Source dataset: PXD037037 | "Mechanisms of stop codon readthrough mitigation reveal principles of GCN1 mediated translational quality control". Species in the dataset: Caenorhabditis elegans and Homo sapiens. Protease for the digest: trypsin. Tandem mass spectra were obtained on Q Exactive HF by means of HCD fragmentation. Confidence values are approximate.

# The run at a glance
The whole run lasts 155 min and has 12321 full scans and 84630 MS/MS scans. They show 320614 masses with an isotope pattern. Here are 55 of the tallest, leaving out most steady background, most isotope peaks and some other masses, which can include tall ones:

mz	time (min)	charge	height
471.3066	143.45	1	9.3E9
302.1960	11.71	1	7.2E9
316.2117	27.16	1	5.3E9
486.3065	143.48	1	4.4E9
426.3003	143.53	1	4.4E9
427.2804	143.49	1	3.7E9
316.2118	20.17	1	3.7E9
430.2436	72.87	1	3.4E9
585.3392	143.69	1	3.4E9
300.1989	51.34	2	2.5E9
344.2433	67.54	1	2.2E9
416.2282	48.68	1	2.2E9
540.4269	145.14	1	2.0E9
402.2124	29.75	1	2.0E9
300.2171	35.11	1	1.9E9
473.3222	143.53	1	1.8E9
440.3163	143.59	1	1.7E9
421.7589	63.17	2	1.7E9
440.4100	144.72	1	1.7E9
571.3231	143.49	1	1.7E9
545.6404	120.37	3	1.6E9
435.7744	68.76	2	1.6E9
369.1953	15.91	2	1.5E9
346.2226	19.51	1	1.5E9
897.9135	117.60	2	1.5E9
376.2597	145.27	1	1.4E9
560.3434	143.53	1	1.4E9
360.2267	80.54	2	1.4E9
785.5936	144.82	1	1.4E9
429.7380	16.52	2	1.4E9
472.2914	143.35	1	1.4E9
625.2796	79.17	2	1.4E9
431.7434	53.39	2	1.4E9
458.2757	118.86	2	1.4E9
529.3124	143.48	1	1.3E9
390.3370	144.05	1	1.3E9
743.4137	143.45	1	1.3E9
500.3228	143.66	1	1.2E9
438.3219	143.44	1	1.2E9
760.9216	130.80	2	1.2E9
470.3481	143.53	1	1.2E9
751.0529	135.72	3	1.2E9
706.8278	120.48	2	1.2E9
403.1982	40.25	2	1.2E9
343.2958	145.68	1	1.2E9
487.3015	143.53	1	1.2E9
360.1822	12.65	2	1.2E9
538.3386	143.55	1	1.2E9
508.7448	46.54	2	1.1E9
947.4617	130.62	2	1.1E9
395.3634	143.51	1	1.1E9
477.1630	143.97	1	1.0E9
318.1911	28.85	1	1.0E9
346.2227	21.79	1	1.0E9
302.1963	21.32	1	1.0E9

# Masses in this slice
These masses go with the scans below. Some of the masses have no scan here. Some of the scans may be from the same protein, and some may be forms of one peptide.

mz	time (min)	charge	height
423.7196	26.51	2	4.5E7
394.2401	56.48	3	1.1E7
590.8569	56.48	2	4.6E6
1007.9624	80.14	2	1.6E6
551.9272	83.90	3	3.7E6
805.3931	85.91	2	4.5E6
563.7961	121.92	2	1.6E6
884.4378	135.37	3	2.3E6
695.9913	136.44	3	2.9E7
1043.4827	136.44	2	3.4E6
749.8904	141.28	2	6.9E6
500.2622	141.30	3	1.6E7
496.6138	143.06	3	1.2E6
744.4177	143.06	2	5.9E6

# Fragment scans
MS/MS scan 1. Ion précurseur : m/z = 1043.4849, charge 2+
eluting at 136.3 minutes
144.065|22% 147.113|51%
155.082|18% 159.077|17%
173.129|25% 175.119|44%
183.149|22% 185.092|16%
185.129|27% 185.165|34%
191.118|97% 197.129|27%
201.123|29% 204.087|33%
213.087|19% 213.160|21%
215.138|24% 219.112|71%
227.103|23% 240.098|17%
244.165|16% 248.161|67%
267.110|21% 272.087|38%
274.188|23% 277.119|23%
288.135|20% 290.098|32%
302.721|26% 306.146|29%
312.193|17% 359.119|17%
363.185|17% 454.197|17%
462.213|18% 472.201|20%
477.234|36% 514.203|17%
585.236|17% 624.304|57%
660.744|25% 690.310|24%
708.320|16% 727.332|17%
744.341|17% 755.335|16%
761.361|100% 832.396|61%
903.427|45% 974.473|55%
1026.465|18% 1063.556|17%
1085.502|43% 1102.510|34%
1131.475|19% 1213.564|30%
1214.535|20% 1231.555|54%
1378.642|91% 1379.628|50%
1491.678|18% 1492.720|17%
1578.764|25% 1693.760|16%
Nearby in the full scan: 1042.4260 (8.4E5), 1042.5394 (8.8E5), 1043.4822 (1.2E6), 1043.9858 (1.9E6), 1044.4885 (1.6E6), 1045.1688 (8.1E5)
Labelled peaks:
ion	m/z
y1 +K	147.113
y2 +T	248.161
y3 +D	363.185
y4 +N	477.234
y5 +F	624.304
y6 +H	761.361
y7 +A	832.396
y8 +A	903.427
y9 +A	974.473
y10 +Q	1102.510
y11 +E	1231.555
y12 +F	1378.642
y14 +SL	1578.764
y15 +D	1693.760
b2 +AF	219.112
b3 +S	306.146
b7	708.320
y6-NH3	744.341
y10-NH3	1085.502
y11-H2O	1213.564
y11-NH3	1214.535
b3-H2O	288.135
b7-H2O	690.310
a2	191.118
SL-CO internal	173.129
SL internal	201.123
SSD-H2O internal	272.087
FE internal	277.119
SSD internal	290.098
HFND internal	514.203
Matches:
  AFSSDSLFEQAAAHFNDTK	99%
From: Tetratricopeptide SHNi-TPR domain-containing protein (nasp-2, O17687)

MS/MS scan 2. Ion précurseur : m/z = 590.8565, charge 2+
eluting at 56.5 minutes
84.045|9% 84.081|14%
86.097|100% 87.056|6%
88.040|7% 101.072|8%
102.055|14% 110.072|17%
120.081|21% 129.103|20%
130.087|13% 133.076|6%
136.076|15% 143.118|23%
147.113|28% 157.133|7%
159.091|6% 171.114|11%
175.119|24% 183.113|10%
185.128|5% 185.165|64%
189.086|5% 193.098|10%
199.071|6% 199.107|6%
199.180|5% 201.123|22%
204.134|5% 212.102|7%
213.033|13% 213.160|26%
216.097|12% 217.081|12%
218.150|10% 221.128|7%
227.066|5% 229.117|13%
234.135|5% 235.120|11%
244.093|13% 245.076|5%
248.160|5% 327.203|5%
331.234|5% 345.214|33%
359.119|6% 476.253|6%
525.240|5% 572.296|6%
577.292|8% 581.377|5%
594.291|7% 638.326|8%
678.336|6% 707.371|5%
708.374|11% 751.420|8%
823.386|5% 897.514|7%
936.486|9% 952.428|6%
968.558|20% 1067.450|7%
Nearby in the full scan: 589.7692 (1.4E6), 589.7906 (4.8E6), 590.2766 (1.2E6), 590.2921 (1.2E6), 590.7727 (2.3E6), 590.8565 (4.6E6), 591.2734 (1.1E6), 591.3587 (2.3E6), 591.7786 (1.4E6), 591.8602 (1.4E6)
Labelled peaks:
ion	m/z
y1 +K	147.113
y2 +A	218.150
y3 +L	331.234
y5 +HL	581.377
y8 +NTT	897.514
y9 +A	968.558
b2 +VI	213.160
y1-H2O	129.103
y1-NH3	130.087
y2-NH3	201.123
a2	185.165
imm K-NH3	84.081
imm L/I	86.097
imm N	87.056
imm H	110.072
Matches:
  VIANTTHLLAK	99%
From: Tetratricopeptide SHNi-TPR domain-containing protein (nasp-2, O17687)

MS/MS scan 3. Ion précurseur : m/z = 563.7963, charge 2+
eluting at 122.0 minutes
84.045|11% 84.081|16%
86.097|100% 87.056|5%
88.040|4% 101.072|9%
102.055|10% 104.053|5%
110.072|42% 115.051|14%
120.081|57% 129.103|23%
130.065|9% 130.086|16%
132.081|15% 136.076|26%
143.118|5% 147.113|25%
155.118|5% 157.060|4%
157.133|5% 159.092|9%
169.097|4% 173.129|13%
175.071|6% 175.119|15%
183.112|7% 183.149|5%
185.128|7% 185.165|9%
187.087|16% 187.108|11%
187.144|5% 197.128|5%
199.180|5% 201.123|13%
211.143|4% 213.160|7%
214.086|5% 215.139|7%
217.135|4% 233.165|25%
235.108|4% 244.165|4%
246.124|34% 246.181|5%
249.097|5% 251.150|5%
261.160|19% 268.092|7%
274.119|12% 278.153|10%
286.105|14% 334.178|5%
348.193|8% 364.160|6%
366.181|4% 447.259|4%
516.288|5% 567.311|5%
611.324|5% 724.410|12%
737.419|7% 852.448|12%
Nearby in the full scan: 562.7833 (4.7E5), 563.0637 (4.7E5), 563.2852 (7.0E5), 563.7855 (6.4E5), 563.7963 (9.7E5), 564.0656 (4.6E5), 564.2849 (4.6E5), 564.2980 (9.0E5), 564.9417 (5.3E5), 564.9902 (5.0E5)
Labelled peaks:
ion	m/z
y1 +K	147.113
y2 +M	278.153
y5 +AYV	611.324
y6 +L	724.410
y1-H2O	129.103
y1-NH3	130.086
b3-H2O	286.105
a1	88.040
a2	175.071
AYV internal	334.178
LAY internal	348.193
VLAY internal	447.259
imm K-NH3	84.081
imm L/I	86.097
imm M	104.053
imm Y	136.076
Matches:
  DSTVLAYVMK	80%
From: Cytoplasmic tRNA 2-thiolation protein 1 (tut-1, O76365), if the peptide is right

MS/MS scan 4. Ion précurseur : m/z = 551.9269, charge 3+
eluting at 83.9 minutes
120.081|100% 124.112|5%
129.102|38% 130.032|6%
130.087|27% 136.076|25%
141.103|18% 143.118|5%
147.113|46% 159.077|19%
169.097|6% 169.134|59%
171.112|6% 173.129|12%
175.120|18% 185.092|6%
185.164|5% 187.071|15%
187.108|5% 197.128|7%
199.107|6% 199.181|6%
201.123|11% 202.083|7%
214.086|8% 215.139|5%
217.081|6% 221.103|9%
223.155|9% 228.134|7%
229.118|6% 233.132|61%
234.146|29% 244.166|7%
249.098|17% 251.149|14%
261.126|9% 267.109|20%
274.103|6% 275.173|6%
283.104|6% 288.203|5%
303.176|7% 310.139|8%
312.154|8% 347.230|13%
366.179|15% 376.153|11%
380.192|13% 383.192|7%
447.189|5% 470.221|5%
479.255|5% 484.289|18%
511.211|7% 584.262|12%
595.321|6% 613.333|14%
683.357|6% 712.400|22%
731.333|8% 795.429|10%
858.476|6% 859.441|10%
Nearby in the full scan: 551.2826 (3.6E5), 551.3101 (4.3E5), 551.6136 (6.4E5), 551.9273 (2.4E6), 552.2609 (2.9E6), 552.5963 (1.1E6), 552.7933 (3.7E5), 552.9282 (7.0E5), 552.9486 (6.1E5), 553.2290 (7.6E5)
Labelled peaks:
ion	m/z
y1 +K	147.113
y2 +S	234.146
y3 +L	347.230
y4 +H	484.289
y5 +E	613.333
y6 +V	712.400
y7 +M[Oxidation]	859.441
b2 +M[Oxidation]I	261.126
b3 +D	376.153
b4 +A	447.189
y1-H2O	129.102
y1-NH3	130.087
y5-H2O	595.321
b2-CH4SO	197.128
b3-CH4SO	312.154
b4-CH4SO	383.192
b7-CH4SO	731.333
a2	233.132
AS internal	159.077
LS-CO internal	173.129
DA internal	187.071
LS internal	201.123
SN internal	202.083
HL-CO internal	223.155
ID internal	229.118
EH-H2O internal	249.098
HL internal	251.149
EH internal	267.109
DAS internal	274.103
VEH internal	366.179
EHL internal	380.192
imm F	120.081
Matches:
  M[Oxidation]IDASNFM[Oxidation]VEHLSK	99%
From: Mitochondrial import inner membrane translocase subunit Tim8 (ddp-1, Q9N408)

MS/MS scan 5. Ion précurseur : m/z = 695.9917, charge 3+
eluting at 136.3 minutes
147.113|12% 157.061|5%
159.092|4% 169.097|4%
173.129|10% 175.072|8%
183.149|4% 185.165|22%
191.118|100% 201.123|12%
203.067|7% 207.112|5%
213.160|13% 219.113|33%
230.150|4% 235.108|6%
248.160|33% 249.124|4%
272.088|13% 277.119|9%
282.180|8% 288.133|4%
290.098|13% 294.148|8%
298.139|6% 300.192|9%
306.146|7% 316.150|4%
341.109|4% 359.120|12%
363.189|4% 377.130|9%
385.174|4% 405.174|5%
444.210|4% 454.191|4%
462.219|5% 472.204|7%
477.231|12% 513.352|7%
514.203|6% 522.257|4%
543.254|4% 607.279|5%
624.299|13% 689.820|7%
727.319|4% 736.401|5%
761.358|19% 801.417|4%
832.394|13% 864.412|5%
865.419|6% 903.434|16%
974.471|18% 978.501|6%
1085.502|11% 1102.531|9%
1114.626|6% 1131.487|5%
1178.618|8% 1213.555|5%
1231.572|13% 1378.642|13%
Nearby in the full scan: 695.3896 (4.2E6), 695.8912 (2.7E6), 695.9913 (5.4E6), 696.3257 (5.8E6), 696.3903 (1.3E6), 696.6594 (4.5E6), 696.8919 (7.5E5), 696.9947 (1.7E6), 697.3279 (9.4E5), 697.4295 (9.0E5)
The same neutral mass as scan 1, at another charge and at about the same time. Shared peaks include that scan's y5, y6, y7, y8, y9, y10, y11 and y12.
Labelled peaks:
ion	m/z
y1 +K	147.113
y2 +T	248.160
y3 +D	363.189
y4 +N	477.231
y5 +F	624.299
y6 +H	761.358
y7 +A	832.394
y8 +A	903.434
y9 +A	974.471
y10 +Q	1102.531
y11 +E	1231.572
y12 +F	1378.642
y12^2	689.820
b2 +AF	219.113
b3 +S	306.146
y2-H2O	230.150
y5-NH3	607.279
y10-NH3	1085.502
y10-NH3^2	543.254
y11-H2O	1213.555
b3-H2O	288.133
a2	191.118
SS-H2O internal	157.061
SL-CO internal	173.129
SS internal	175.072
SL internal	201.123
SD internal	203.067
FS-CO internal	207.112
FS internal	235.108
FE-CO internal	249.124
SSD-H2O internal	272.088
FE internal	277.119
SSD internal	290.098
DSL-H2O internal	298.139
DSL internal	316.150
SSDS internal	377.130
HFND internal	514.203
Matches:
  AFSSDSLFEQAAAHFNDTK	99%
From: Tetratricopeptide SHNi-TPR domain-containing protein (nasp-2, O17687)

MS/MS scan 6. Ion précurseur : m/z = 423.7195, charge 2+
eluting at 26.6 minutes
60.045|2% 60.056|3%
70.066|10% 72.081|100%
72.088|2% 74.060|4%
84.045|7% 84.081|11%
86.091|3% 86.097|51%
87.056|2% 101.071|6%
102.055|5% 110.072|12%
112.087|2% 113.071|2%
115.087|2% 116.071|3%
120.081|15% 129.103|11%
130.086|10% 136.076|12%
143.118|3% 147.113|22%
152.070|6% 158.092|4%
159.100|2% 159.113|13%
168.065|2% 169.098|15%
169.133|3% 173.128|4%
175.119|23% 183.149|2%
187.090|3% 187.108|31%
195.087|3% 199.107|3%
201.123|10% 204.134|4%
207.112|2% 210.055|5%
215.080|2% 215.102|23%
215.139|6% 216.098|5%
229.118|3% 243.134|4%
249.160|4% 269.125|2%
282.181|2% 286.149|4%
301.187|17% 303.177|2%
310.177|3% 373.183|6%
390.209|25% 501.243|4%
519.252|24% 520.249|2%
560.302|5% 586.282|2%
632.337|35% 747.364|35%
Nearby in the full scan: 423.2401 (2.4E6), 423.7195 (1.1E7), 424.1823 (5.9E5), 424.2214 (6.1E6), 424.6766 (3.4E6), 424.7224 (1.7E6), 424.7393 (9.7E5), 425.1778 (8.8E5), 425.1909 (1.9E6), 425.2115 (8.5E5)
Labelled peaks:
ion	m/z
y1 +R	175.119
y2 +Q	303.177
y3 +S	390.209
y4 +E	519.252
y5 +L	632.337
y6 +D	747.364
b2 +VD	215.102
y1-NH3	158.092
y2-NH3	286.149
y3-NH3	373.183
y4-H2O	501.243
b3-H2O	310.177
a2	187.108
DL-CO internal	201.123
LE-CO internal	215.139
SQ internal	216.098
DL internal	229.118
LE internal	243.134
imm S	60.045
imm V	72.081
imm E-H2O	84.045
imm L/I	86.097
imm Q	101.071
imm E	102.055
imm R-NH3	112.087
Matches:
  VDLESQR	99%
From: Ras-related protein Rab-7a (rab-7, Q23146)

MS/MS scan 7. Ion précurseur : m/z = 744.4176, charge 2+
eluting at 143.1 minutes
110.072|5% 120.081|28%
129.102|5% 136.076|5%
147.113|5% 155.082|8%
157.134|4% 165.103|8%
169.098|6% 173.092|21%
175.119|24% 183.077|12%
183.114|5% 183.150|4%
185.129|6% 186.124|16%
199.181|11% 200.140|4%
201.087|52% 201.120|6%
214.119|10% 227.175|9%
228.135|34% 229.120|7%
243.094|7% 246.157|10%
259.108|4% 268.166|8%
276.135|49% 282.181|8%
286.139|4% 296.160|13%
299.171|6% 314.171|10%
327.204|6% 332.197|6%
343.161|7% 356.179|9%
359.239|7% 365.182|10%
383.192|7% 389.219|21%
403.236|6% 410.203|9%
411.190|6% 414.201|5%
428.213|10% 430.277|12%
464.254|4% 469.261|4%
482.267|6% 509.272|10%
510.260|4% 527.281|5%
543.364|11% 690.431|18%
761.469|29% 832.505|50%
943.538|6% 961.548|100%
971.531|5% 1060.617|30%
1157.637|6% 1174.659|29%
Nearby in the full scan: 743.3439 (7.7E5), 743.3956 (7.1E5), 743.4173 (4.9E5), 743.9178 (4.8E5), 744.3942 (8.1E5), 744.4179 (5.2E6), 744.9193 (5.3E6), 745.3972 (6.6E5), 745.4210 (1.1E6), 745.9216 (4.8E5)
Labelled peaks:
ion	m/z
y1 +R	175.119
y2 +A	246.157
y3 +I	359.239
y4 +A	430.277
y5 +L	543.364
y6 +F	690.431
y7 +A	761.469
y8 +A	832.505
y9 +E	961.548
y10 +V	1060.617
y11 +N	1174.659
b2 +EA	201.087
b3 +L	314.171
b4 +N	428.213
b5 +V	527.281
y9-H2O	943.538
y11-NH3	1157.637
b2-H2O	183.077
b3-H2O	296.160
b4-H2O	410.203
b4-NH3	411.190
b5-H2O	509.272
b5-NH3	510.260
a2	173.092
AL-CO internal	157.134
AL internal	185.129
NV-CO internal	186.124
LN-CO internal	200.140
NV internal	214.119
LN internal	228.135
VE internal	229.120
ALN internal	299.171
LNV internal	327.204
AFL internal	332.197
NVE internal	343.161
AAFL internal	403.236
NVEA internal	414.201
imm F	120.081
Matches:
  EALNVEAAFLAIAR	99%
From: Ras-related protein Rab-7a (rab-7, Q23146)

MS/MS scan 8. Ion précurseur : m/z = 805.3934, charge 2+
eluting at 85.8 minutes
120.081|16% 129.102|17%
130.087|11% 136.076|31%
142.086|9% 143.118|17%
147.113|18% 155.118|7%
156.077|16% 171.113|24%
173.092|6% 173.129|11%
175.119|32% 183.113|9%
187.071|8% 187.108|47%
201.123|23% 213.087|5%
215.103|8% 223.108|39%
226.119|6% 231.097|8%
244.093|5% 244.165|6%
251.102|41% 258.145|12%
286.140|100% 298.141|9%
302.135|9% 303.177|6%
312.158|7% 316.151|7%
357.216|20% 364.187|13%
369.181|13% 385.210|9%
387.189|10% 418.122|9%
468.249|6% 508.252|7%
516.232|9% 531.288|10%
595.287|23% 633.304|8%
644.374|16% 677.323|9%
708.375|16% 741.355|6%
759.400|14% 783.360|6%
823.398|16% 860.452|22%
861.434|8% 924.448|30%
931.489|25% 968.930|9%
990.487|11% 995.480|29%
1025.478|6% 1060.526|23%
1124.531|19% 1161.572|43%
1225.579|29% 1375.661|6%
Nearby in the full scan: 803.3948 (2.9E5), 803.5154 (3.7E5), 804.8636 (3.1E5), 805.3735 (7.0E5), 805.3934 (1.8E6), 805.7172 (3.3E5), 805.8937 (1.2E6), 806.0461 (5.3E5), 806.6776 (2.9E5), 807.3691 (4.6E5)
Labelled peaks:
ion	m/z
y1 +R	175.119
y4 +SM[Oxidation]V	508.252
y5 +S	595.287
y6 +I	708.375
y7 +D	823.398
y8 +T	924.448
y9 +A	995.480
y10 +E	1124.531
y11 +T	1225.579
b2 +VA	171.113
b3 +D	286.140
b4 +V	385.210
y5-CH4SO	531.288
y6-CH4SO	644.374
y7-CH4SO	759.400
y8-CH4SO	860.452
y9-CH4SO	931.489
y10-CH4SO	1060.526
y11-CH4SO	1161.572
b5-H2O	468.249
a2	143.118
a3	258.145
a4	357.216
DVT-H2O internal	298.141
TEA internal	302.135
DVT internal	316.151
ADVT internal	387.189
Matches:
  VADVTEATDISSM[Oxidation]VR	99%
From: Tetratricopeptide SHNi-TPR domain-containing protein (nasp-2, O17687)

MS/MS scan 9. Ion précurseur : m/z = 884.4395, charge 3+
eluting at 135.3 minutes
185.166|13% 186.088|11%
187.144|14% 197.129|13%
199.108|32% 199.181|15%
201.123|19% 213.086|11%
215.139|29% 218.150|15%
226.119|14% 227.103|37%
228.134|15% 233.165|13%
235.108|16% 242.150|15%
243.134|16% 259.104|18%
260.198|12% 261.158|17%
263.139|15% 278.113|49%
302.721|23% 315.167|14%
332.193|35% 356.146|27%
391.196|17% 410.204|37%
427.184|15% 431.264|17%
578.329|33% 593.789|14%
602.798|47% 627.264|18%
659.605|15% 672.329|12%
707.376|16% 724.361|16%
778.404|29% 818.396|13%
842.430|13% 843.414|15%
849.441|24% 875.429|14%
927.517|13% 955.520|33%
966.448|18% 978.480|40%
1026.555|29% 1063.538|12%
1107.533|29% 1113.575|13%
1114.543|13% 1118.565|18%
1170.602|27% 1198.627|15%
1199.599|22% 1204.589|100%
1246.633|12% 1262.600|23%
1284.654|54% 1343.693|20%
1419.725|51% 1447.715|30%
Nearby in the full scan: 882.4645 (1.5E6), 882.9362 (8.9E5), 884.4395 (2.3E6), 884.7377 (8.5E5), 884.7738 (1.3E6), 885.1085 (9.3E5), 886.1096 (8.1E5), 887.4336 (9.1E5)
Labelled peaks:
ion	m/z
y2 +AK	218.150
y3 +N	332.193
y4 +V	431.264
y5 +F	578.329
y6 +E	707.376
y7 +A	778.404
y8 +A	849.441
y9 +E	978.480
y10 +E	1107.533
y11 +P	1204.589
y11^2	602.798
b3 +AVA	242.150
b8	842.430
b9 +I	955.520
b10 +A	1026.555
b11 +S	1113.575
b12 +G	1170.602
b13 +N	1284.654
b14 +Y	1447.715
b14^2	724.361
y2-NH3	201.123
y3-NH3	315.167
y11-H2O^2	593.789
a14	1419.725
NA internal	186.088
PE-CO internal	199.108
PE internal	227.103
SGN internal	259.104
NY internal	278.113
PEE internal	356.146
PEEA internal	427.184
PEEAAE internal	627.264
Matches:
  AVADLRESIASGNYPEEAAEFVNAK	99%
From: Tubulin-specific chaperone A (tbca-1, Q95XR1)

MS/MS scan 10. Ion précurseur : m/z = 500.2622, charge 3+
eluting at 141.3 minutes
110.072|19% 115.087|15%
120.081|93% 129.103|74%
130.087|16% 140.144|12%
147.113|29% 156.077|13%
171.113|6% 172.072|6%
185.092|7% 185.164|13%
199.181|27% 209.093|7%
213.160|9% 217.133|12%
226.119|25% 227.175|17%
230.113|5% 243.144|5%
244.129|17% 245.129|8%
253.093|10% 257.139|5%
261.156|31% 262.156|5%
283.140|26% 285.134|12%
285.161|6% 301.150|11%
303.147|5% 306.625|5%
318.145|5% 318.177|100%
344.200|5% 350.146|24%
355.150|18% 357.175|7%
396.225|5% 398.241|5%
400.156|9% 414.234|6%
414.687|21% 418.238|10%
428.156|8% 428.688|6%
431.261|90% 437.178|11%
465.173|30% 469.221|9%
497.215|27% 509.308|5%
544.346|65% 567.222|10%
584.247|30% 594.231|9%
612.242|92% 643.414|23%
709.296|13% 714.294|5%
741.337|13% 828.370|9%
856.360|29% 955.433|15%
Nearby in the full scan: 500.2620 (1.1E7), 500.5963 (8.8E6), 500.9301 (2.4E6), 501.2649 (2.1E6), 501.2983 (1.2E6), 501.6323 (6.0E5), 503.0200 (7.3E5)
Labelled peaks:
ion	m/z
y1 +K	147.113
y2 +N	261.156
y3 +G	318.177
y4 +L	431.261
y5 +L	544.346
y6 +V	643.414
b4	465.173
b5 +F	612.242
b5^2	306.625
b6 +P	709.296
b6^2	355.150
b7 +F	856.360
b7^2	428.688
b8 +V	955.433
y1-H2O	129.103
y1-NH3	130.087
y2-H2O	243.144
y2-NH3	244.129
y3-NH3	301.150
y4-NH3	414.234
b5-H2O	594.231
a2	185.092
a4	437.178
a5	584.247
a7	828.370
LG internal	171.113
GN internal	172.072
VL-CO internal	185.164
LL-CO internal	199.181
VL internal	213.160
FP-CO internal	217.133
LL internal	227.175
FP internal	245.129
DH internal	253.093
HF-CO internal	257.139
HF internal	285.134
PFV internal	344.200
PDH internal	350.146
LLGN internal	398.241
PDHF internal	497.215
PDHFPF internal	741.337
imm H	110.072
imm F	120.081
Matches:
  DPDHFPFVLLGNK	98%
From: Ras-related protein Rab-7a (rab-7, Q23146)

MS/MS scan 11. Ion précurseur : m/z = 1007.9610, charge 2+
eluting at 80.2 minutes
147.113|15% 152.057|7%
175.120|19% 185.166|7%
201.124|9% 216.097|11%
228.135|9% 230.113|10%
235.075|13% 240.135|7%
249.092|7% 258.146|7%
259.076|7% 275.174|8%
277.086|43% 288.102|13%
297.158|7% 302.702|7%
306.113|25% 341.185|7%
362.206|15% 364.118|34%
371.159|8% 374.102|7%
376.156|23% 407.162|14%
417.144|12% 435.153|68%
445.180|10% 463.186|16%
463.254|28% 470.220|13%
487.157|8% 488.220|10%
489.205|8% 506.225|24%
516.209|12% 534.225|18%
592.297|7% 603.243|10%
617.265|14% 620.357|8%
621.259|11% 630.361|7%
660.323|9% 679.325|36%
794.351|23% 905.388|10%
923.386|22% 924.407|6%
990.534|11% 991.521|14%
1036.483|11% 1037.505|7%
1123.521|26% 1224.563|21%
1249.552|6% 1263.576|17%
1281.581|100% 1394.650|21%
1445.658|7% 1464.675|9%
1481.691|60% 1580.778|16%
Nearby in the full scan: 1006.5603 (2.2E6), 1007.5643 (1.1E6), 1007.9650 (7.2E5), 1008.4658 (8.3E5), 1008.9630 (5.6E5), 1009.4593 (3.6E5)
Labelled peaks:
ion	m/z
y1 +K	147.113
y2 +Q	275.174
y3 +S	362.206
y4 +T	463.254
y5 +E	592.297
y6 +S	679.325
y7 +D	794.351
y8 +E	923.386
y9 +I	1036.483
y10 +S	1123.521
y11 +T	1224.563
y12 +G	1281.581
y13 +I	1394.650
y14 +S	1481.691
y15 +V	1580.778
b3 +ASM[Oxidation]	306.113
b4 +E	435.153
b5 +V	534.225
b6 +S	621.259
y2-NH3	258.146
y8-H2O	905.388
y12-H2O	1263.576
y14-NH3	1464.675
b3-H2O	288.102
b4-CH4SO	371.159
b4-H2O	417.144
b5-H2O	516.209
b6-H2O	603.243
a4	407.162
SI internal	201.124
SQ internal	216.097
SM[Oxidation] internal	235.075
M[Oxidation]E-CO internal	249.092
M[Oxidation]E-H2O internal	259.076
M[Oxidation]E internal	277.086
SM[Oxidation]E internal	364.118
M[Oxidation]EV internal	376.156
SM[Oxidation]EV internal	463.186
Matches:
  ASM[Oxidation]EVSIGTSIEDSETSQK	99%
From: Tetratricopeptide SHNi-TPR domain-containing protein (nasp-2, O17687)

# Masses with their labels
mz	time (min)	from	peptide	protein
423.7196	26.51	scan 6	VDLESQR	rab-7
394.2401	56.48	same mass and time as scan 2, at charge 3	VIANTTHLLAK	nasp-2
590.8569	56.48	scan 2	VIANTTHLLAK	nasp-2
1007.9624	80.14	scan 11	ASM[Oxidation]EVSIGTSIEDSETSQK	nasp-2
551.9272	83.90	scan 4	M[Oxidation]IDASNFM[Oxidation]VEHLSK	ddp-1
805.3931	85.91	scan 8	VADVTEATDISSM[Oxidation]VR	nasp-2
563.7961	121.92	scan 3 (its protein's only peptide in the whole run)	DSTVLAYVMK (uncertain)	tut-1, if the peptide is right (rests on one peptide)
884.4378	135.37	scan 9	AVADLRESIASGNYPEEAAEFVNAK	tbca-1
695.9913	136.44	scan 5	AFSSDSLFEQAAAHFNDTK	nasp-2
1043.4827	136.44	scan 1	AFSSDSLFEQAAAHFNDTK	nasp-2
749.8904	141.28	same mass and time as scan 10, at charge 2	DPDHFPFVLLGNK	rab-7
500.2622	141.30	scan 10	DPDHFPFVLLGNK	rab-7
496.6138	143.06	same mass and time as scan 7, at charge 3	EALNVEAAFLAIAR	rab-7
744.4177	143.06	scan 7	EALNVEAAFLAIAR	rab-7

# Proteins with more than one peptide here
- Scans 1, 2, 5, 8 and 11: 4 peptides of Tetratricopeptide SHNi-TPR domain-containing protein (nasp-2, O17687). These scans cover residues 94-112, 419-448 and 522-536 of its 582 residues.
- Scans 6, 7 and 10: 3 peptides of Ras-related protein Rab-7a (rab-7, Q23146). These scans cover residues 115-134 and 160-173 of its 209 residues.